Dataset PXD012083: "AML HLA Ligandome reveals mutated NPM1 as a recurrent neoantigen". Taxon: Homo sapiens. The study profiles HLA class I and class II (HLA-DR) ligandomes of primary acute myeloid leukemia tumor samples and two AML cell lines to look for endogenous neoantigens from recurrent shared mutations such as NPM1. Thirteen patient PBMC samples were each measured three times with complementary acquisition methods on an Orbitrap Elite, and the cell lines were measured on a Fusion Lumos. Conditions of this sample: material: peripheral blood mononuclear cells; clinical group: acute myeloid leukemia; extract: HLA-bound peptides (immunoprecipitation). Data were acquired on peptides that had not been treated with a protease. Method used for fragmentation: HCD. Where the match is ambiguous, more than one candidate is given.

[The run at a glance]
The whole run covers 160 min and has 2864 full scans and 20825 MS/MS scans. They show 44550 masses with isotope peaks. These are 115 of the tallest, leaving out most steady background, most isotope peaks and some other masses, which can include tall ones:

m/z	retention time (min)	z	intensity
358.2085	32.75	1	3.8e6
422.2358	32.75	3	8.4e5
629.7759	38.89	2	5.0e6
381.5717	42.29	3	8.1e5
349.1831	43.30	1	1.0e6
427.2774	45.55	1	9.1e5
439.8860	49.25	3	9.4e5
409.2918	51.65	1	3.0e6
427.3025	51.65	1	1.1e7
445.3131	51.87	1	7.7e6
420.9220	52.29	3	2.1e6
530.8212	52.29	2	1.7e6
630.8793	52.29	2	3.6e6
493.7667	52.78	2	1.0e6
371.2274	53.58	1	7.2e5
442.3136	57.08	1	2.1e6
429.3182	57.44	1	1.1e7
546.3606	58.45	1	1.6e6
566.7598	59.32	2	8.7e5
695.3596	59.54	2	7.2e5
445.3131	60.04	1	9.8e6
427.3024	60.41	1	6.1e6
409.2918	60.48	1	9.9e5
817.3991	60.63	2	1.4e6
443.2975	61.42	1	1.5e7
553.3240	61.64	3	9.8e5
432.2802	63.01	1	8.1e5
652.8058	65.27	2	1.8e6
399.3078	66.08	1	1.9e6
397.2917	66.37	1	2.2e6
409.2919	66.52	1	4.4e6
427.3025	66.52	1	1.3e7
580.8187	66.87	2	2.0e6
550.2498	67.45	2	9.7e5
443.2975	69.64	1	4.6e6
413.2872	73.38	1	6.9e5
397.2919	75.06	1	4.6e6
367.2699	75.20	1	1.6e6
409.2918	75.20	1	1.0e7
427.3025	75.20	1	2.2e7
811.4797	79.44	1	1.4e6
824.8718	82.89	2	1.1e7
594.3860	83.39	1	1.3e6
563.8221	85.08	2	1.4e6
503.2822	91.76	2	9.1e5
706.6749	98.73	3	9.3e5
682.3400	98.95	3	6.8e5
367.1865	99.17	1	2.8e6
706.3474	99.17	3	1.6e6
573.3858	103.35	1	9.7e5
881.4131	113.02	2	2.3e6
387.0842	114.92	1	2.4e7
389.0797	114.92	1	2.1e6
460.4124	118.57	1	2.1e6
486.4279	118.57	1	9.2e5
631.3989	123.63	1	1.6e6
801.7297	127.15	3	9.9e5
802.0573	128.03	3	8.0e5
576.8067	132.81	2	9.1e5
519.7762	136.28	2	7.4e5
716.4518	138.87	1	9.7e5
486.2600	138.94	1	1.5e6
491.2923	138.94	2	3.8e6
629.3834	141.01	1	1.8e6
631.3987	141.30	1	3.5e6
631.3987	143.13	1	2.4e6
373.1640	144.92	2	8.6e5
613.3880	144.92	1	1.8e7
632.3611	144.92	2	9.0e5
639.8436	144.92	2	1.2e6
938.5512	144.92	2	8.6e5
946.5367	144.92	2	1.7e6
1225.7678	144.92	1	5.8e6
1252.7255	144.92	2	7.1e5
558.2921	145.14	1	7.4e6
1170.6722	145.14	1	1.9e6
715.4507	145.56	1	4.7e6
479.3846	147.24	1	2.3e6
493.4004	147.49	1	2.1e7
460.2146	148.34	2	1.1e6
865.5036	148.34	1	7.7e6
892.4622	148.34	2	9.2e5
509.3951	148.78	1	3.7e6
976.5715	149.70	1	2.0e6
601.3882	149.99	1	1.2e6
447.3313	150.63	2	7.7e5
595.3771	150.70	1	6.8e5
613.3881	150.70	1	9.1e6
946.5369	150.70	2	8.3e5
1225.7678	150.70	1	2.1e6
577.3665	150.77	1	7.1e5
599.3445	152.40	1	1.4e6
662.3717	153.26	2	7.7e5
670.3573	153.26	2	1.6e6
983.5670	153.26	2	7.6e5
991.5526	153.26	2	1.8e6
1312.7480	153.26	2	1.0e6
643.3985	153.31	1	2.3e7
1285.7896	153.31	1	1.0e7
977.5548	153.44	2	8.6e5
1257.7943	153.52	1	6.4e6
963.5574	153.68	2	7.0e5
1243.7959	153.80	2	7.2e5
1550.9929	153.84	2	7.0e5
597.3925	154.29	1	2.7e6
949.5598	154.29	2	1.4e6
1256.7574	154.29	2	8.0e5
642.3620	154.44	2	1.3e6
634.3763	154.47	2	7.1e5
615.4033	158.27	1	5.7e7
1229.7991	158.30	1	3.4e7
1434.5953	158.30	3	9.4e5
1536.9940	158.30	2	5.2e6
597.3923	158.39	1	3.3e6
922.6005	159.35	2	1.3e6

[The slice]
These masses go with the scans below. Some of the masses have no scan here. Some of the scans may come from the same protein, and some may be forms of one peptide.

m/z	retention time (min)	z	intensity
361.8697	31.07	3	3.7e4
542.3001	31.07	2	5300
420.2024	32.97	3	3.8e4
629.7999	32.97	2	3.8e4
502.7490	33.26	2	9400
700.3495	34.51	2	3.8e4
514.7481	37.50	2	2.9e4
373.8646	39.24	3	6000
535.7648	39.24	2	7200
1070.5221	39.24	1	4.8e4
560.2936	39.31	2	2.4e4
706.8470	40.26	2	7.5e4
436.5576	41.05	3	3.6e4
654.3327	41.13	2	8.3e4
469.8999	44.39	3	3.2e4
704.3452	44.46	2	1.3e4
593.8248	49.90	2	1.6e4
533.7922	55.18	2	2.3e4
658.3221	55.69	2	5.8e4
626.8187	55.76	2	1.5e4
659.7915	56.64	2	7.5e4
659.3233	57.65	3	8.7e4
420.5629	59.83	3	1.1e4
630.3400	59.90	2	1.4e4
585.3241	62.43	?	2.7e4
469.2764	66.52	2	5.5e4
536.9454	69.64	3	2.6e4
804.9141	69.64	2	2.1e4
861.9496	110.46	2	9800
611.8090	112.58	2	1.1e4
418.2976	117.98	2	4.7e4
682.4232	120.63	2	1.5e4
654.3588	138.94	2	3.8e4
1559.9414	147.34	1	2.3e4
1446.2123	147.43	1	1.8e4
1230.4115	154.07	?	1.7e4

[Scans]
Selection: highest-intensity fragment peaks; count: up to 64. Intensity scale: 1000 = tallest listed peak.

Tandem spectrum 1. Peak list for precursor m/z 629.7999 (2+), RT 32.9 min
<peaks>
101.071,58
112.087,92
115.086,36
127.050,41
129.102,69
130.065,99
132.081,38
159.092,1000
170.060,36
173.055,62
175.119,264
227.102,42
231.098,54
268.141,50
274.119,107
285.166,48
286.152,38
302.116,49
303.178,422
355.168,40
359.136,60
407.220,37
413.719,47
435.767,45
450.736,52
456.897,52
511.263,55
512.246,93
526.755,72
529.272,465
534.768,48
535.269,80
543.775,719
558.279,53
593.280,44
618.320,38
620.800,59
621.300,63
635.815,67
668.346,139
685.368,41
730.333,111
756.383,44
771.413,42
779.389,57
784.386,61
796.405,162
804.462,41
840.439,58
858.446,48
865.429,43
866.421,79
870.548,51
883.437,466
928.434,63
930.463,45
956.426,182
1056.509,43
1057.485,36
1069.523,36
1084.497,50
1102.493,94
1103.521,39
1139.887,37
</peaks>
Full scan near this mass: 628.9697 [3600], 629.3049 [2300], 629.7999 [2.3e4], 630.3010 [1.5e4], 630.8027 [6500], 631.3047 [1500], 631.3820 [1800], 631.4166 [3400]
Peptide candidates:
1) GDWSQRPEQR (prob. 0.99)
Peak labels: 101.07: imm. Q, 112.09: imm. R-NH3, 159.09: imm. W, 173.06: b2+, 175.12: y1+, 227.10: int(PE), 274.12: int(WS), 285.17: y2-H2O+, 286.15: y2-NH3+, 302.12: int(DW), 303.18: y2+, 359.14: b3+, 407.22: y6++, 450.74: y7++, 511.26: y4-H2O+, 512.25: y4-NH3+, 529.27: y4+, 534.77: y8-H2O++, 535.27: y8-NH3++, 543.78: y8++, 558.28: int(WSQR), 620.80: prec-H2O++, 621.30: prec-H2O++ M+1, 668.35: y5-NH3+, 685.37: y5+, 730.33: b6+, 796.41: y6-NH3+, 883.44: y7-NH3+, 956.43: b8+, 1069.52: y8-NH3+

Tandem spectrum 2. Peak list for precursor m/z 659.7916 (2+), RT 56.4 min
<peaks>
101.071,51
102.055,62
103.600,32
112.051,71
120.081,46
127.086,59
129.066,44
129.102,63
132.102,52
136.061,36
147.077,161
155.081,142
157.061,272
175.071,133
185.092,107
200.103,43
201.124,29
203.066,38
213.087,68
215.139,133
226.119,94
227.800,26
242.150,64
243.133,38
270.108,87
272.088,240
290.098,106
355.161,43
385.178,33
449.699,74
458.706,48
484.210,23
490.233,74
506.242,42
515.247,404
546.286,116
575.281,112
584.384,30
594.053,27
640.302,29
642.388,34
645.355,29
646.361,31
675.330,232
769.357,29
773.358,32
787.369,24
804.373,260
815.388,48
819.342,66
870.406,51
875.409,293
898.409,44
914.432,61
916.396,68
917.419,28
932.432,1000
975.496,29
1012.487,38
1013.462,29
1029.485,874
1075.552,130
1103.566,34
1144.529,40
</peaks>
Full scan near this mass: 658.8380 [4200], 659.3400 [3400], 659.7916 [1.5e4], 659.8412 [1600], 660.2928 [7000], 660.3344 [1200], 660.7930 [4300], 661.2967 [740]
Peptide candidates:
1) SSDPGAEEREEL (prob. 0.99)
Peak labels: 101.07: int(GA-CO), 102.06: imm. E, 127.09: int(PG-CO), 129.07: int(GA), 132.10: y1+, 147.08: a2+, 155.08: int(PG), 157.06: b2-H2O+, 175.07: b2+, 185.09: int(DP-CO), 203.07: int(SD), 213.09: int(DP), 226.12: int(PGA), 243.13: y2-H2O+, 270.11: int(DPG), 272.09: b3-H2O+, 290.10: b3+, 355.16: int(PGAE), 506.24: y9-H2O++, 515.25: y9++, 546.29: y4+, 640.30: int(PGAEER), 675.33: y5+, 804.37: y6+, 875.41: y7+, 932.43: y8+, 1029.49: y9+

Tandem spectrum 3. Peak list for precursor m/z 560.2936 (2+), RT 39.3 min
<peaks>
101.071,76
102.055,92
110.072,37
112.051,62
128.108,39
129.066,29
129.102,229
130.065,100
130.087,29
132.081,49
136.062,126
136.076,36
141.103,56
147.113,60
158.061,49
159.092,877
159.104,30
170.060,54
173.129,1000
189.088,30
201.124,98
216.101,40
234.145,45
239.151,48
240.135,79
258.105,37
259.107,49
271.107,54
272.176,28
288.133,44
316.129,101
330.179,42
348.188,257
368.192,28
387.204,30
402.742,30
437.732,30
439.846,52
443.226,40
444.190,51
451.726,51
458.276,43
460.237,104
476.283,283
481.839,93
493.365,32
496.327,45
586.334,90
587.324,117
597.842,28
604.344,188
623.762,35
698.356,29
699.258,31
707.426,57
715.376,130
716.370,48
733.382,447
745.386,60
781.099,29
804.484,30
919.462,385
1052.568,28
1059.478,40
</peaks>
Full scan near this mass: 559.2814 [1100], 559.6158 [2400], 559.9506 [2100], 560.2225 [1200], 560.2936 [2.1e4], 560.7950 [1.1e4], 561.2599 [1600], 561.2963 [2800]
Peptide candidates:
1) SLWEQKGGSK (prob. 0.99)
Peak labels: 101.07: imm. Q, 102.06: imm. E, 129.10: y1-H2O+, 130.09: y1-NH3+, 147.11: y1+, 159.09: imm. W, 173.13: a2+, 201.12: b2+, 234.15: y2+, 288.13: int(WE-CO), 316.13: int(WE), 330.18: y4-H2O+, 348.19: y4+, 387.20: b3+, 443.23: int(EQKG), 444.19: int(WEQ), 451.73: y8-NH3++, 458.28: y5-H2O+, 460.24: y8++, 476.28: y5+, 586.33: y6-H2O+, 604.34: y6+, 715.38: y7-H2O+, 733.38: y7+, 919.46: y8+

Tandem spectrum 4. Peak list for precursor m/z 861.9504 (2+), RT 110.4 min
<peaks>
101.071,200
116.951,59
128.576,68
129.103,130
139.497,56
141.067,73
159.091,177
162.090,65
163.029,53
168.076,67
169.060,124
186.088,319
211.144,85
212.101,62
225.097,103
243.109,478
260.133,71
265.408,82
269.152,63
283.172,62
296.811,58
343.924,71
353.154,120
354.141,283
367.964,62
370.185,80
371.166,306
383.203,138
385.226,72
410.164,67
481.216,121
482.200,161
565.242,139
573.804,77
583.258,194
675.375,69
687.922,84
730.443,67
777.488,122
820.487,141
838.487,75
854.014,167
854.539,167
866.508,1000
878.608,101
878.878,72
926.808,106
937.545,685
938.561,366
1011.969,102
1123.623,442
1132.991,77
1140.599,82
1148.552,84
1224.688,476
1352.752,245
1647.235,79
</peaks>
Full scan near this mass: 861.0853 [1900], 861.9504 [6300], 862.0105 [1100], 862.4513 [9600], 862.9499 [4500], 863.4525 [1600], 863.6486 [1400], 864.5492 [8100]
Peptide candidates:
1) QGGQQTWAPERPLVGV (prob. 0.90)
Peak labels: 101.07: a1+, 159.09: imm. W, 168.08: b2-H2O+, 169.06: b2-NH3+, 186.09: b2+, 211.14: int(PL), 225.10: b3-H2O+, 243.11: b3+, 353.15: b4-H2O+, 354.14: b4-NH3+, 371.17: b4+, 383.20: int(PER), 481.22: b5-H2O+, 482.20: b5-NH3+, 866.51: y8+, 937.55: y9+, 1123.62: y10+, 1224.69: y11+, 1352.75: y12+

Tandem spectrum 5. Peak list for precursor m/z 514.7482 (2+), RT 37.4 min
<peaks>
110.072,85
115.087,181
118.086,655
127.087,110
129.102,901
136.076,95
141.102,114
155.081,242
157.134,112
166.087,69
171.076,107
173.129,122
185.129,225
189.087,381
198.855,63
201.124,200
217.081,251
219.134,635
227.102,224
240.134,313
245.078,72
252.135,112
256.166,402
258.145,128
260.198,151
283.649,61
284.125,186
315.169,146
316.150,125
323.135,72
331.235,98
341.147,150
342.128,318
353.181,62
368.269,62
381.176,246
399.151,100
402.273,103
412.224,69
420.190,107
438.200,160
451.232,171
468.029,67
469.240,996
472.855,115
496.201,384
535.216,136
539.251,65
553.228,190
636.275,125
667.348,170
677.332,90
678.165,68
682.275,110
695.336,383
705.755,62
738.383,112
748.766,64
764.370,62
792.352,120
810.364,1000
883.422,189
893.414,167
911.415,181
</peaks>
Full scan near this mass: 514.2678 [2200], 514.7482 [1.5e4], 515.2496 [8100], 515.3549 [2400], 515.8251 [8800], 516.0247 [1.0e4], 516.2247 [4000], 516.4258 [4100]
Peptide candidates:
1) KEGPGPEDTV (prob. 0.99)
Peak labels: 118.09: y1+, 127.09: int(GP-CO), 155.08: int(GP), 189.09: int(DT-CO), 201.12: y2-H2O+, 217.08: int(DT), 219.13: y2+, 227.10: int(PE), 240.13: b2-H2O+, 245.08: int(ED), 252.14: int(PGP), 258.15: b2+, 283.65: b6++, 284.13: int(EGP), 315.17: b3+, 316.15: y3-H2O+, 341.15: int(EGPG), 342.13: int(PED), 381.18: int(PGPE), 399.15: int(GPED), 412.22: b4+, 451.23: b5-H2O+, 469.24: b5+, 496.20: int(PGPED), 677.33: b7-H2O+, 695.34: b7+, 792.35: b8-H2O+, 810.36: b8+, 883.42: a9+, 911.42: b9+

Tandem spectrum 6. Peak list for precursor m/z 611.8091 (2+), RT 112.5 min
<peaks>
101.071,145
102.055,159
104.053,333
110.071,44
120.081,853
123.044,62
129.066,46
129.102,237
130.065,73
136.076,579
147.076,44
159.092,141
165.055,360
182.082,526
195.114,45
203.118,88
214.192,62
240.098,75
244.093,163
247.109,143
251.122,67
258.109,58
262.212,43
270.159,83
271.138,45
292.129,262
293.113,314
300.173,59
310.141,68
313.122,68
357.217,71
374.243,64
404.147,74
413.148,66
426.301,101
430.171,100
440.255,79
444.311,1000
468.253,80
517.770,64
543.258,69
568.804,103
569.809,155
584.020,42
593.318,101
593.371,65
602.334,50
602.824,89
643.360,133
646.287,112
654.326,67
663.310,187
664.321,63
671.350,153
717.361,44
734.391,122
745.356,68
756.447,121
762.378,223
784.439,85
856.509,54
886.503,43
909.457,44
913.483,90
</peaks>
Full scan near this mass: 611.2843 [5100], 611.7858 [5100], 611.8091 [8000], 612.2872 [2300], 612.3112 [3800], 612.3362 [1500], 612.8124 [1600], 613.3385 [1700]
Peptide candidates:
1) KIDQWLEQY (prob. 0.99)
Peak labels: 101.07: imm. Q, 102.06: imm. E, 136.08: imm. Y, 159.09: imm. W, 182.08: y1+, 214.19: a2+, 292.13: y2-H2O+, 293.11: y2-NH3+, 310.14: y2+, 357.22: b3+, 430.17: int(DQW), 468.25: b4-NH3+, 543.26: int(IDQW), 643.36: a5+, 654.33: b5-NH3+, 671.35: b5+, 756.45: a6+, 784.44: b6+, 913.48: b7+

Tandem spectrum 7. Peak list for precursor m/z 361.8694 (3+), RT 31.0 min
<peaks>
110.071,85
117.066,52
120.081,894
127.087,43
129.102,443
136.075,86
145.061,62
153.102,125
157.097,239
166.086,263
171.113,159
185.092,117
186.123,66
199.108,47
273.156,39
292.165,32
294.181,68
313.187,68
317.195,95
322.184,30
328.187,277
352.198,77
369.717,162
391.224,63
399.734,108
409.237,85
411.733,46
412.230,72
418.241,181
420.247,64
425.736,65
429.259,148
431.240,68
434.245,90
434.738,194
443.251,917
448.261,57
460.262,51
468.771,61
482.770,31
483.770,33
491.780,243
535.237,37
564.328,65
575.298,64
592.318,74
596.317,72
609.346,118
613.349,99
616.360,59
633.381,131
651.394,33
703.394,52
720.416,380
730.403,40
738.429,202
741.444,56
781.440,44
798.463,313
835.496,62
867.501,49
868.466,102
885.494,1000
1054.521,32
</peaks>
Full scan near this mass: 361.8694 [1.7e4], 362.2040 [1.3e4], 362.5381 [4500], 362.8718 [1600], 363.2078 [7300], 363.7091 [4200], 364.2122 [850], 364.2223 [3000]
Peptide candidates:
1) TPSGKRYKF (prob. 0.99)
Peak labels: 117.07: int(SG-CO), 120.08: imm. F, 136.08: imm. Y, 145.06: int(SG), 157.10: int(PS-CO), 166.09: y1+, 171.11: a2+, 185.09: int(PS), 186.12: int(GK), 199.11: b2+, 273.16: int(SGK), 292.17: int(YK), 294.18: y2+, 328.19: y8+++, 391.22: y6-NH3++, 399.73: y6++, 429.26: int(SGKR), 434.25: y7-H2O++, 434.74: y7-NH3++, 443.25: y7++, 482.77: y8-H2O++, 491.78: y8++, 596.32: y4-NH3+, 609.35: b6-H2O+, 613.35: y4+, 741.44: y5+, 781.44: y6-NH3+, 798.46: y6+, 868.47: y7-NH3+, 885.49: y7+

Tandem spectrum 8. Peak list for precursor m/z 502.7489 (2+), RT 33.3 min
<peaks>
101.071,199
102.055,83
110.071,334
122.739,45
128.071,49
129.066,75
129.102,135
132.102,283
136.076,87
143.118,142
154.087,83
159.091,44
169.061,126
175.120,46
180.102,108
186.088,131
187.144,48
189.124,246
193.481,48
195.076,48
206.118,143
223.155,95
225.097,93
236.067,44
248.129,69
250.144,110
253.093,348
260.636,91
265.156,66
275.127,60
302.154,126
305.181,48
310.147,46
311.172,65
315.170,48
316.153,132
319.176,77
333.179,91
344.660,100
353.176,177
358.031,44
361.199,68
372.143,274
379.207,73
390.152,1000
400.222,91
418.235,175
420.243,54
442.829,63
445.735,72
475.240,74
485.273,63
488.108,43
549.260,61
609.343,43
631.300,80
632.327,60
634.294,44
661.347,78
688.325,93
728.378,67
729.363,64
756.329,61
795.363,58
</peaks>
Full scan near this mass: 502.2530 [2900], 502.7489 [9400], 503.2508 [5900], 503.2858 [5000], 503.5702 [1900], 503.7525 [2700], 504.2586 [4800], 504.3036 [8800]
Peptide candidates:
1) DHHIQGQGL (prob. 0.98)
Peak labels: 101.07: imm. Q, 110.07: imm. H, 132.10: y1+, 186.09: int(QG), 189.12: y2+, 225.10: a2+, 253.09: b2+, 275.13: int(HH), 316.15: b5++, 344.66: b6++, 372.14: b3-H2O+, 379.21: int(HIQ), 390.15: b3+, 631.30: b5+, 688.33: b6+

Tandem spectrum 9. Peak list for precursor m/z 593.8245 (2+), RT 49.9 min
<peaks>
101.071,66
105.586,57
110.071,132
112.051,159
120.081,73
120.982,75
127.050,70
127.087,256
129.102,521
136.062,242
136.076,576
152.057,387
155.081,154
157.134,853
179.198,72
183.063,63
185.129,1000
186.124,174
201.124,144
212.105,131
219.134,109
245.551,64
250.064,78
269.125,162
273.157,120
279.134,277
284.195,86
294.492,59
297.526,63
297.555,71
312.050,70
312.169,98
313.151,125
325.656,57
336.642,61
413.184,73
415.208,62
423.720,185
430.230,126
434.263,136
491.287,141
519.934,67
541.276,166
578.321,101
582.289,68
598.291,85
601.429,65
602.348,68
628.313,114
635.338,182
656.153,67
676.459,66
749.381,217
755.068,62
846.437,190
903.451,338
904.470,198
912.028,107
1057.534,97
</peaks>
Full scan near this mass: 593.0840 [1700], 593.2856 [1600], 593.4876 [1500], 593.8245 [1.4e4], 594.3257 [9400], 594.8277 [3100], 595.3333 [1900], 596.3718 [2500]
Peptide candidates:
1) ALVGPNGSGKSTV (prob. 0.99)
Peak labels: 157.13: a2+, 185.13: b2+, 201.12: y2-H2O+, 219.13: y2+, 269.13: int(GPN), 273.16: int(SGK), 284.20: b3+, 415.21: y9-NH3++, 423.72: y9++, 434.26: y4+, 491.29: y5+, 541.28: int(PNGSGK), 578.32: y6+, 635.34: y7+, 749.38: y8+, 846.44: y9+, 903.45: y10+

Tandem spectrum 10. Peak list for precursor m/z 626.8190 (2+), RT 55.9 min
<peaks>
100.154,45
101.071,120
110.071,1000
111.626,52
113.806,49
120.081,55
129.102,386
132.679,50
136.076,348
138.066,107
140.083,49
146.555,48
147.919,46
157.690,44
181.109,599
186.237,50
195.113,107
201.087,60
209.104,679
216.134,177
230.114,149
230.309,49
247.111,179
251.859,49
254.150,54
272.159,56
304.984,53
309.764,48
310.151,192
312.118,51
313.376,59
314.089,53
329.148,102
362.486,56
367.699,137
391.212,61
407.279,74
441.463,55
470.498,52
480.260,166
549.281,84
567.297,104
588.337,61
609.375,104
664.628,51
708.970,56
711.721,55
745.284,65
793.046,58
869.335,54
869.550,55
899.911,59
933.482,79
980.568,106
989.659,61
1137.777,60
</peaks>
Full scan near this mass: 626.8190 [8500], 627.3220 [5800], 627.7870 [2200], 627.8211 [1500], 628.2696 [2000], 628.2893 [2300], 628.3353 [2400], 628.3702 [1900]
Peptide candidates:
1) HATVASKTQYF (prob. 0.98)
Peak labels: 101.07: imm. Q, 110.07: imm. H, 120.08: imm. F, 136.08: imm. Y, 181.11: a2+, 209.10: b2+, 216.13: int(SK), 230.11: int(TQ), 254.15: int(ATV-H2O), 272.16: int(ATV), 310.15: b3+, 329.15: y2+, 391.21: b4-H2O+, 480.26: b5+, 549.28: b6-H2O+, 567.30: b6+

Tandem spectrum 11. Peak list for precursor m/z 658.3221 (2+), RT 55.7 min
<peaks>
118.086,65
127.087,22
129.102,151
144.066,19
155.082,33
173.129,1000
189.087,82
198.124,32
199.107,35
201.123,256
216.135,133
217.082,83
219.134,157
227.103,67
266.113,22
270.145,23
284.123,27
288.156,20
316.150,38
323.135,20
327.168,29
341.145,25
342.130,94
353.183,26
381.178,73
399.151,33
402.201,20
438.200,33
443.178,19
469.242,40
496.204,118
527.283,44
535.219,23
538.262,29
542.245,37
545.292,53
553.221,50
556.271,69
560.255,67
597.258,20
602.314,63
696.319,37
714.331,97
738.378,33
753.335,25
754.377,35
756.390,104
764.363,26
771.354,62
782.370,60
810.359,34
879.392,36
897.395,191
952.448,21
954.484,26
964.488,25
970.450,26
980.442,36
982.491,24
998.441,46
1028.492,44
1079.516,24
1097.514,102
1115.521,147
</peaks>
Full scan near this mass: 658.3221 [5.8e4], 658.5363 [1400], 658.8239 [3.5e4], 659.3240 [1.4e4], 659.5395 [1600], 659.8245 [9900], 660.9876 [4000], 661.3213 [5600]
Against scan 5, this peptide measures about 287.15 Da heavier. Recurring here: that scan's y1+ and y2+. Shifted by that mass: scan 5's b2+ to 545.29 (b5+ here), b3+ to 602.31 (b6+ here), b5+ to 756.39 (b8+ here), b7+ to 982.49 (b10+ here), b8+ to 1097.51 (b11+ here).
Peptide candidates:
1) SLSKEGPGPEDTV (prob. 0.99)
Peak labels: 118.09: y1+, 127.09: int(GP-CO), 155.08: int(GP), 173.13: a2+, 189.09: int(DT-CO), 198.12: int(SK-H2O), 199.11: int(PE-CO), 201.12: b2+, 216.14: int(SK), 217.08: int(DT), 219.13: y2+, 227.10: int(PE), 266.11: int(EGP-H2O), 270.15: b3-H2O+, 284.12: int(EGP), 288.16: b3+, 316.15: y3-H2O+, 341.15: int(EGPG), 342.13: int(PED), 381.18: int(PGPE), 399.15: int(GPED), 402.20: int(SKEG), 443.18: int(PEDT), 496.20: int(PGPED), 527.28: b5-H2O+, 542.25: y5-H2O+, 545.29: b5+, 560.26: y5+, 602.31: b6+, 696.32: y7-H2O+, 714.33: y7+, 738.38: b8-H2O+, 753.34: y8-H2O+, 756.39: b8+, 771.35: y8+, 954.48: a10+, 982.49: b10+, 1028.49: y10+, 1097.51: b11+, 1115.52: y11+

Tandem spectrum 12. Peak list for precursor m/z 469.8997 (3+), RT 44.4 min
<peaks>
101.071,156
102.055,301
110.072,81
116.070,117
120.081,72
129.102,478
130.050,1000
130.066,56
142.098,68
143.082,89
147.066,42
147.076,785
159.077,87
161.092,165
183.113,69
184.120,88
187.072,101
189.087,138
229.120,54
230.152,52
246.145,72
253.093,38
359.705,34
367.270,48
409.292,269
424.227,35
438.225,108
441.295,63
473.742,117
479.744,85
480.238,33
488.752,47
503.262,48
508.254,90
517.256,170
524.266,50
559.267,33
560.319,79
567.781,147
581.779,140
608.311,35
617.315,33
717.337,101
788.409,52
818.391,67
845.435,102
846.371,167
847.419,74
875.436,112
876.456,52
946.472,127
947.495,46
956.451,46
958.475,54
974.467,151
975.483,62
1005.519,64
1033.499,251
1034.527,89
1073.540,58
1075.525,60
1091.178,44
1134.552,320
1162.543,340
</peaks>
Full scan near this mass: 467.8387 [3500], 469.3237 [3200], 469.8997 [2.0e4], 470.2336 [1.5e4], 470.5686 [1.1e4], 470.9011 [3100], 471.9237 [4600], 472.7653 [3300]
Peptide candidates:
1) STKSRWETGEVQ (prob. 0.98)
Peak labels: 101.07: imm. Q, 102.06: imm. E, 130.05: y1-NH3+, 147.08: y1+, 159.08: int(TG), 161.09: a2+, 187.07: int(GE), 189.09: b2+, 229.12: y2-NH3+, 230.15: int(TK), 246.15: y2+, 438.23: b7++, 479.74: b8-H2O++, 480.24: b8-NH3++, 488.75: b8++, 508.25: b9-H2O++, 517.26: b9++, 560.32: b5+, 581.78: b10++, 875.44: b7+, 958.48: b8-H2O+, 1033.50: b9+, 1134.55: a10+, 1162.54: b10+

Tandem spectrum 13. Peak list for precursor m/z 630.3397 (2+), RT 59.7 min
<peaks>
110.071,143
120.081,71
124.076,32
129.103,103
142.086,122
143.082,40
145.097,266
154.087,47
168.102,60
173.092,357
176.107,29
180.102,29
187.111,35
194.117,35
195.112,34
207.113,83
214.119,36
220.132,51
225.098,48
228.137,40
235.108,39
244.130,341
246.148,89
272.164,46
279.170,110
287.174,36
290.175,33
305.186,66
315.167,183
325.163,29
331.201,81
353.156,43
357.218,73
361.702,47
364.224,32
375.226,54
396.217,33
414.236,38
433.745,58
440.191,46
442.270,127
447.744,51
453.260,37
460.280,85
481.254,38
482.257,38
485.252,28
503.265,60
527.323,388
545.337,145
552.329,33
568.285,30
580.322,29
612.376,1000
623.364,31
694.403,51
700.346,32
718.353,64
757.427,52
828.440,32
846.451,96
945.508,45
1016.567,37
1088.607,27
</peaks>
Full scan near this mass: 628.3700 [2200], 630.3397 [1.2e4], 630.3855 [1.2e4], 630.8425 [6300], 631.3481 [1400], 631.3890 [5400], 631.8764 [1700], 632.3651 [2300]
Peptide candidates:
1) TAAAVKSGAHSFI (prob. 0.99)
Peak labels: 110.07: imm. H, 120.08: imm. F, 145.10: a2+, 173.09: b2+, 214.12: int(AAA), 244.13: b3+, 279.17: y2+, 287.17: a4+, 315.17: b4+, 353.16: int(SGAH), 414.24: b5+, 447.74: b10++, 482.26: b11-H2O++, 485.25: y4-H2O+, 503.27: y4+, 700.35: y7-H2O+, 718.35: y7+, 757.43: b9+, 828.44: y8-H2O+, 846.45: y8+, 945.51: y9+

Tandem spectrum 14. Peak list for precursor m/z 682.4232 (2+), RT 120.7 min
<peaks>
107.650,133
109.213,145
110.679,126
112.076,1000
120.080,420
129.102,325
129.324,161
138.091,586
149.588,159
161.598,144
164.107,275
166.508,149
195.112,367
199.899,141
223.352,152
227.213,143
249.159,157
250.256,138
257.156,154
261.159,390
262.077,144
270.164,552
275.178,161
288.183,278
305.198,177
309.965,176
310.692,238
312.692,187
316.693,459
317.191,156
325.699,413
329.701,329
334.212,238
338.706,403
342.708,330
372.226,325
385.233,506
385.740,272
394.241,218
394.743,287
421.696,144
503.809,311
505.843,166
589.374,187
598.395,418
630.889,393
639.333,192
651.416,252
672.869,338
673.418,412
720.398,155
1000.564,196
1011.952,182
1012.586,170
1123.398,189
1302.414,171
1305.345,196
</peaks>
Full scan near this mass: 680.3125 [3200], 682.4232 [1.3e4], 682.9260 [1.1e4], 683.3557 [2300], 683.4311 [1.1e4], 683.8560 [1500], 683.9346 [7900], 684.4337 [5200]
Peptide candidates: no confident match

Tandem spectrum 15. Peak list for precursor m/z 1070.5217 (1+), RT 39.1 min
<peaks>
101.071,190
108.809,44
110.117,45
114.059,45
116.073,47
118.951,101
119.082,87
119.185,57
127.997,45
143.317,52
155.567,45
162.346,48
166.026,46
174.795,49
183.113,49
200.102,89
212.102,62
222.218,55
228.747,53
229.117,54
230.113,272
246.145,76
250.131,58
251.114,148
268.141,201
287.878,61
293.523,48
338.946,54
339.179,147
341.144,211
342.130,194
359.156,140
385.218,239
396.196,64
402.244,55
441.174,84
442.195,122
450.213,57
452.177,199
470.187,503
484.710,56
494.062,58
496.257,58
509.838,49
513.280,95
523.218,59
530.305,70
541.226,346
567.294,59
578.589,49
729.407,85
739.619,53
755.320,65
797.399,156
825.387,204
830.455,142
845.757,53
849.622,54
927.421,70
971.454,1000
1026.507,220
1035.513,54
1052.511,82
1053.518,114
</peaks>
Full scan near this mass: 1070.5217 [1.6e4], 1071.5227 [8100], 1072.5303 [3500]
Peptide candidates:
1) [-17.0265]-QETQAQRQV (prob. 0.99)
Peak labels: 101.07: imm. Q, 246.15: y2+, 341.14: int(ETQ-H2O), 342.13: b3+, 359.16: int(ETQ), 402.24: y3+, 442.20: a4+, 452.18: b4-H2O+, 470.19: b4+, 513.28: y4-NH3+, 523.22: b5-H2O+, 530.31: y4+, 541.23: b5+, 729.41: y6+, 825.39: b7+, 830.46: y7+, 1052.51: prec-H2O+

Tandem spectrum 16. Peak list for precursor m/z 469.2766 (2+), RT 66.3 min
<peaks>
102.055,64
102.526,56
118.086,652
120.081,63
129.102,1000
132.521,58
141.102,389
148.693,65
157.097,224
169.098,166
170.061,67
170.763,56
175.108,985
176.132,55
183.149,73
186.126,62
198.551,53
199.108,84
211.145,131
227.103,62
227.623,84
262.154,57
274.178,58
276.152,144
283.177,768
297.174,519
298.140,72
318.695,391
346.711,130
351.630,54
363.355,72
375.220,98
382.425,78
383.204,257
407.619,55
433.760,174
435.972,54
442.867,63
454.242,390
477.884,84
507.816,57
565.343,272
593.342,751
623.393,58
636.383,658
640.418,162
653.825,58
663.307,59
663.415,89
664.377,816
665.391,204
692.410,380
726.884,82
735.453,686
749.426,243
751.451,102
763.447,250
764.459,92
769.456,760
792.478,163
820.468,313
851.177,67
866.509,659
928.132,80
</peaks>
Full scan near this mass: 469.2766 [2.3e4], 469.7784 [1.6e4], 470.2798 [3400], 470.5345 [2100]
Peptide candidates:
1) APERPLVGV (prob. 0.99)
Peak labels: 102.06: imm. E, 118.09: y1+, 141.10: a2+, 157.10: y2-H2O+, 169.10: b2+, 175.11: y2+, 183.15: int(PL-CO), 199.11: int(PE-CO), 211.15: int(PL), 227.10: int(PE), 227.62: b4++, 274.18: y3+, 276.15: b5++, 298.14: b3+, 383.20: int(PER), 433.76: y8++, 454.24: b4+, 593.34: int(PERPL), 623.39: y6-NH3+, 636.38: a6+, 640.42: y6+, 664.38: b6+, 692.41: int(PERPLV), 735.45: a7+, 751.45: y7-H2O+, 763.45: b7+, 769.46: y7+, 792.48: a8+, 820.47: b8+, 866.51: y8+

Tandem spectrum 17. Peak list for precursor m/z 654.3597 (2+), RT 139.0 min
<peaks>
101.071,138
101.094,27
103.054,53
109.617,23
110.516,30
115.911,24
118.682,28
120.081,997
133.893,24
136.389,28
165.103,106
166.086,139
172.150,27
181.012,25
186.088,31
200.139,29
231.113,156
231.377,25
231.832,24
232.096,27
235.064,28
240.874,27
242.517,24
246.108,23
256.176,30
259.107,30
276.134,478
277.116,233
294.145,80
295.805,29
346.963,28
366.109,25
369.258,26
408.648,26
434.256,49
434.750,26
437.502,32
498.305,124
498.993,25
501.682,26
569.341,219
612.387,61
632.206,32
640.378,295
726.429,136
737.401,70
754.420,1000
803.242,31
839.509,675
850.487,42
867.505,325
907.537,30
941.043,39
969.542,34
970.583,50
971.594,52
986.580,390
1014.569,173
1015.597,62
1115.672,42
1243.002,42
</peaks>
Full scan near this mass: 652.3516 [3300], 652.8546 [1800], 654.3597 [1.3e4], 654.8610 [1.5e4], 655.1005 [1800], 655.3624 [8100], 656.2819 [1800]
Peptide candidates:
1) RVLEAANLFQF (prob. 0.99)
Peak labels: 101.07: imm. Q, 120.08: imm. F, 166.09: y1+, 186.09: int(AN), 256.18: b2+, 276.13: y2-H2O+, 277.12: y2-NH3+, 294.15: y2+, 369.26: b3+, 434.26: b8++, 498.31: b4+, 569.34: b5+, 612.39: a6+, 640.38: b6+, 726.43: a7+, 754.42: b7+, 839.51: a8+, 867.51: b8+, 986.58: a9+, 1014.57: b9+

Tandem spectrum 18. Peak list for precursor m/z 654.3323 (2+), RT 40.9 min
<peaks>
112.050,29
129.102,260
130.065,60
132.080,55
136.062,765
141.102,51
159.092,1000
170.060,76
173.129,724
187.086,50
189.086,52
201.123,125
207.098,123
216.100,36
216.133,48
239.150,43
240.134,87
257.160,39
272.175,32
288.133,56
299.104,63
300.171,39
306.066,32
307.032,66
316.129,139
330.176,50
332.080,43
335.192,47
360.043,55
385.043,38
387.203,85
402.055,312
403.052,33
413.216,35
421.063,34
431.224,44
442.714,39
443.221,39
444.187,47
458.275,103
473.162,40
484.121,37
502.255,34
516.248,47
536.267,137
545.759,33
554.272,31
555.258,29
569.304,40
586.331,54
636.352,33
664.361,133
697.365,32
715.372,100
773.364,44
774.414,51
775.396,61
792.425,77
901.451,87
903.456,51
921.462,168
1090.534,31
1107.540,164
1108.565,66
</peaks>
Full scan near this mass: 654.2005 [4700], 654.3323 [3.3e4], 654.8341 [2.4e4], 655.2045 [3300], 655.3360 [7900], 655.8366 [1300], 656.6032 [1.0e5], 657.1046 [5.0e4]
Against scan 3, this peptide measures about 188.08 Da heavier. Recurring here: that scan's b2+ and b3+. Moved by the same mass: that scan's y1+ to 335.19 (y3+ here), y4+ to 536.27 (y6+ here), y5+ to 664.36 (y7+ here), y6+ to 792.43 (y8+ here), y7+ to 921.46 (y9+ here).
Peptide candidates:
1) SLWEQKGGSKTS (prob. 0.99)
Peak labels: 159.09: imm. W, 173.13: a2+, 189.09: y2-H2O+, 201.12: b2+, 207.10: y2+, 216.13: int(SK), 257.16: int(QK), 272.18: int(LW-CO), 288.13: int(WE-CO), 300.17: int(LW), 316.13: int(WE), 330.18: int(KGGS), 335.19: y3+, 387.20: b3+, 443.22: int(EQKG), 444.19: int(WEQ), 516.25: b4+, 536.27: y6+, 545.76: y10-NH3++, 554.27: y10++, 664.36: y7+, 774.41: y8-H2O+, 775.40: y8-NH3+, 792.43: y8+, 903.46: y9-H2O+, 921.46: y9+, 1107.54: y10+

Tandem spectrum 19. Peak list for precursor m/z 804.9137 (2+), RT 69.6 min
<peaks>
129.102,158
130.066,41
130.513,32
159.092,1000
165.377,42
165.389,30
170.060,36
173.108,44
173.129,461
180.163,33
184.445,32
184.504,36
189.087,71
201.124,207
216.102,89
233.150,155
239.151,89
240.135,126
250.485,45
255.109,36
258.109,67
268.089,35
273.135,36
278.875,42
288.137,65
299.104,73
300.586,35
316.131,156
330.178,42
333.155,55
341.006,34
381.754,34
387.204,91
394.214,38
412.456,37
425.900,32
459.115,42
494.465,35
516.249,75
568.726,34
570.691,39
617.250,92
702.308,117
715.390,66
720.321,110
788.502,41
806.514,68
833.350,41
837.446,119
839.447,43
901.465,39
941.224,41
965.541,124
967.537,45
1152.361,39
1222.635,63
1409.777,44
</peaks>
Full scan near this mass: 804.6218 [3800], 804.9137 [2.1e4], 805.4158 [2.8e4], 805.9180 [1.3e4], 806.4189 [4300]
Compared with scan 18, the neutral mass is about 301.16 Da heavier. Recurring here: scan 18's b2+, b3+ and b4+. Moved by the same mass: that scan's y6+ to 837.45 (y9+ here), y7+ to 965.54 (y10+ here), y9+ to 1222.64 (y12+ here).
Peptide candidates:
1) SLWEQKGGSKTSSTI (prob. 0.90)
Peak labels: 159.09: imm. W, 173.13: a2+, 189.09: int(TS), 201.12: b2+, 233.15: y2+, 258.11: int(EQ), 288.14: int(WE-CO), 316.13: int(WE), 330.18: int(KGGS), 387.20: b3+, 516.25: b4+, 837.45: y9+, 965.54: y10+, 1222.64: y12+

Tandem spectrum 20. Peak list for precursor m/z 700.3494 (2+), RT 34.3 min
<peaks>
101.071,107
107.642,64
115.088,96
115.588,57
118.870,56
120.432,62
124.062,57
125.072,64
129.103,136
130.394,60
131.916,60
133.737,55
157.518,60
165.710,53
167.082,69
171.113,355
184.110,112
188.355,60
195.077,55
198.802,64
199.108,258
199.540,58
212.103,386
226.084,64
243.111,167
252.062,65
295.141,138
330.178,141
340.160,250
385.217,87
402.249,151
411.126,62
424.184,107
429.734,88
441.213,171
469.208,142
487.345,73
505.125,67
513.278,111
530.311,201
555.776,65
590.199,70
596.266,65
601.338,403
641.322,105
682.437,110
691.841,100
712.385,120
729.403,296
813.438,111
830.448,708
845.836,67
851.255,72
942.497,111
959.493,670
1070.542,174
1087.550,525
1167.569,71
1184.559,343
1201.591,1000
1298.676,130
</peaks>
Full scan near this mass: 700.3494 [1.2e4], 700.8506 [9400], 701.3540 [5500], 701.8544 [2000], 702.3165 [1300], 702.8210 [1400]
Relative to scan 15, the neutral mass is about 329.17 Da heavier. Recurring here: scan 15's y3+, y4+, y6+ and y7+.
Peptide candidates:
1) TPNQETQAQRQV (prob. 0.99)
Peak labels: 101.07: imm. Q, 171.11: a2+, 184.11: int(PN-CO), 199.11: b2+, 212.10: int(PN), 243.11: int(NQ), 295.14: b3-H2O+, 340.16: int(PNQ), 385.22: y3-NH3+, 402.25: y3+, 424.18: b4-NH3+, 441.21: b4+, 469.21: int(PNQE), 513.28: y4-NH3+, 530.31: y4+, 601.34: y5+, 641.32: y11-NH3++, 691.84: prec-NH3++, 712.39: y6-NH3+, 729.40: y6+, 830.45: y7+, 959.49: y8+, 1087.55: y9+, 1184.56: y10-NH3+, 1201.59: y10+

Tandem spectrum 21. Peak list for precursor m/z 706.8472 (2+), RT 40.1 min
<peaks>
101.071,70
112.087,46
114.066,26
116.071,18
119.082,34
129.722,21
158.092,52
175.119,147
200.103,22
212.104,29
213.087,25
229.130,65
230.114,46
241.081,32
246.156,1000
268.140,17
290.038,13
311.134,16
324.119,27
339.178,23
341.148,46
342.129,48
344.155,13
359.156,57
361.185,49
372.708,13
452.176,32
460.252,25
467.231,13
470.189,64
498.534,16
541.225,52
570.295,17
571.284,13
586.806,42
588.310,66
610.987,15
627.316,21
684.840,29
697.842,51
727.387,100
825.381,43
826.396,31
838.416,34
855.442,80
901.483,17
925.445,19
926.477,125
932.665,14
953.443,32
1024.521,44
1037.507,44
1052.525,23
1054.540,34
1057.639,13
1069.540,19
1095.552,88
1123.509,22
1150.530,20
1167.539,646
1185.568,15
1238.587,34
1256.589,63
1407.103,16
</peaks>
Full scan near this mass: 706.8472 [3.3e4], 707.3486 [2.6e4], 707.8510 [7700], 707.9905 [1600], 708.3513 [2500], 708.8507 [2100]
Against scan 15, this peptide measures about 342.17 Da heavier. Shared peaks include scan 15's b3+, b4+, b5+ and b7+. Shifted by that mass: scan 15's y2+ to 588.31 (y5+ here).
Peptide candidates:
1) [-17.0265]-QETQAQRQVDAR (prob. 0.99)
Peak labels: 101.07: imm. Q, 112.09: imm. R-NH3, 158.09: y1-NH3+, 175.12: y1+, 200.10: int(QA), 212.10: int(TQ-H2O), 213.09: a2+, 229.13: y2-NH3+, 230.11: int(TQ), 241.08: b2+, 246.16: y2+, 324.12: b3-H2O+, 341.15: int(ETQ-H2O), 342.13: b3+, 344.16: y3-NH3+, 359.16: int(ETQ), 361.19: y3+, 372.71: y6++, 452.18: b4-H2O+, 460.25: y4+, 470.19: b4+, 541.23: b5+, 570.30: y5-H2O+, 571.28: y5-NH3+, 586.81: y10++, 588.31: y5+, 697.84: prec-H2O++, 727.39: y6-NH3+, 825.38: b7+, 855.44: y7-NH3+, 925.45: a8+, 926.48: y8-NH3+, 953.44: b8+, 1024.52: a9+, 1052.53: b9+, 1054.54: y9-NH3+, 1167.54: b10+, 1238.59: b11+

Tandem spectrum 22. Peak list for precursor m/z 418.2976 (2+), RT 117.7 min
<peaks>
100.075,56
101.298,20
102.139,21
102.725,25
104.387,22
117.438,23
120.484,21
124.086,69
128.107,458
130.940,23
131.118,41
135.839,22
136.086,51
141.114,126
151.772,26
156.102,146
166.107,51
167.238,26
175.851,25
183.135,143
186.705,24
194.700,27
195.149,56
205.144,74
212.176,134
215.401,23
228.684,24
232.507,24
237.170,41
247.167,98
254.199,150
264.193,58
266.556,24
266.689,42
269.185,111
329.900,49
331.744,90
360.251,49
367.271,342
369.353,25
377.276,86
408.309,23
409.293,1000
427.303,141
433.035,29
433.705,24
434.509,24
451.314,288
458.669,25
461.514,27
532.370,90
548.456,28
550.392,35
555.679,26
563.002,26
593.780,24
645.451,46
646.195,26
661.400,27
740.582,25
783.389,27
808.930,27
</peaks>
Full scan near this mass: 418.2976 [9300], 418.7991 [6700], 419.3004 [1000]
Peptide candidates: none found

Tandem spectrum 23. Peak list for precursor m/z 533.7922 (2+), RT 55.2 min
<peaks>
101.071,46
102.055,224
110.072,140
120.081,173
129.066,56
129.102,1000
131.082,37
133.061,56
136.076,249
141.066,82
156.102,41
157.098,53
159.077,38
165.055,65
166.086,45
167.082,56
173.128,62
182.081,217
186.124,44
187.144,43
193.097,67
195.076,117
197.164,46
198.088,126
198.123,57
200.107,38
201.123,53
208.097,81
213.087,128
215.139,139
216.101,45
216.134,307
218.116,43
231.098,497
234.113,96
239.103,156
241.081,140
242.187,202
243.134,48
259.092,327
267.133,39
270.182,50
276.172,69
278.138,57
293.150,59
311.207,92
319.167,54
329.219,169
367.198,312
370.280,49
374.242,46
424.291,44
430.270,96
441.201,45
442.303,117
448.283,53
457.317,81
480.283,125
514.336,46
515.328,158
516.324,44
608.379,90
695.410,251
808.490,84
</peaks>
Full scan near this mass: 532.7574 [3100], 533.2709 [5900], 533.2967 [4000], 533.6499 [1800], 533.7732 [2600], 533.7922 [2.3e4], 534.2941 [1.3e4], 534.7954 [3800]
Peptide candidates:
1) EEISKLKGY (prob. 0.99)
Peak labels: 102.06: a1+, 136.08: imm. Y, 182.08: y1+, 231.10: a2+, 239.10: y2+, 241.08: b2-H2O+, 259.09: b2+, 311.21: int(ISK-H2O), 329.22: int(ISK), 367.20: y3+, 370.28: int(KLK), 441.20: b4-H2O+, 442.30: int(ISKL), 457.32: int(SKLK), 480.28: y4+, 608.38: y5+, 695.41: y6+, 808.49: y7+

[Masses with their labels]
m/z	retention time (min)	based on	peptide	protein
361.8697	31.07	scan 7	TPSGKRYKF	LSP1
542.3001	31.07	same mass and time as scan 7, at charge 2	TPSGKRYKF	LSP1
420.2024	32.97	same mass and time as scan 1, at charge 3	GDWSQRPEQR	LSP1
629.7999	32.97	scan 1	GDWSQRPEQR	LSP1
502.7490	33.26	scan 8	DHHIQGQGL	DBNL
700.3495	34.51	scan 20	TPNQETQAQRQV	MNDA
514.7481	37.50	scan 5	KEGPGPEDTV	LSP1
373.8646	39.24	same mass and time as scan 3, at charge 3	SLWEQKGGSK	LSP1
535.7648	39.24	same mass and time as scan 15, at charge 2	[-17.0265]-QETQAQRQV	MNDA
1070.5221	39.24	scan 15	[-17.0265]-QETQAQRQV	MNDA
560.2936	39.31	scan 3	SLWEQKGGSK	LSP1
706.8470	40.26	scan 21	[-17.0265]-QETQAQRQVDAR	MNDA
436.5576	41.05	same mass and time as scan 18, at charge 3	SLWEQKGGSKTS	LSP1
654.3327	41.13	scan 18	SLWEQKGGSKTS	LSP1
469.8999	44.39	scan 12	STKSRWETGEVQ	LSP1
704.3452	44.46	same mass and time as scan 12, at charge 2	STKSRWETGEVQ	LSP1
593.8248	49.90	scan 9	ALVGPNGSGKSTV	TAP1 (or a close relative)
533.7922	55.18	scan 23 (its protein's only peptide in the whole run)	EEISKLKGY	ZEB2 (rests on one peptide)
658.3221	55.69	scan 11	SLSKEGPGPEDTV	LSP1
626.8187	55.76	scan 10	HATVASKTQYF	MNDA
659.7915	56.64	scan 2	SSDPGAEEREEL	LSP1
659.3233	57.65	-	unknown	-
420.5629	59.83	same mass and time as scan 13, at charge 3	TAAAVKSGAHSFI	TAP1
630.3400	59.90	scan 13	TAAAVKSGAHSFI	TAP1
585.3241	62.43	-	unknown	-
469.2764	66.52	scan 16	APERPLVGV	FLNA
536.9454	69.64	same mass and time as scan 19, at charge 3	SLWEQKGGSKTSSTI	LSP1
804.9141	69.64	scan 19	SLWEQKGGSKTSSTI	LSP1
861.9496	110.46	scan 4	QGGQQTWAPERPLVGV	FLNA
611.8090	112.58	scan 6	KIDQWLEQY	LSP1
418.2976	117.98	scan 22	unknown	-
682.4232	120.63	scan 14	unknown	-
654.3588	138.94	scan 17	RVLEAANLFQF	KLHL6
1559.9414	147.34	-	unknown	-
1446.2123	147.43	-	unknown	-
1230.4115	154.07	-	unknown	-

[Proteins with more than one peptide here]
- Scans 1, 2, 3, 5, 6, 7, 11, 12, 18 and 19: 10 peptides of Lymphocyte-specific protein 1 (LSP1, P33241). These scans cover residues 5-16, 82-91, 139-151, 226-234, 262-273, 295-309 and 312-320 of its 339 residues.
- Scans 4 and 16: 2 peptides of Filamin-A (FLNA, P21333). These scans cover residues 1765-1780 of its 2647 residues.
- Scans 9 and 13: 2 peptides of Antigen peptide transporter 1 (TAP1, Q03518). These scans cover residues 535-547 and 613-625 of its 748 residues. 1 of the peptides could also come from a close relative.
- Scans 10, 15, 20 and 21: 4 peptides of Myeloid cell nuclear differentiation antigen (MNDA, P41218). These scans cover residues 189-203 and 237-247 of its 407 residues.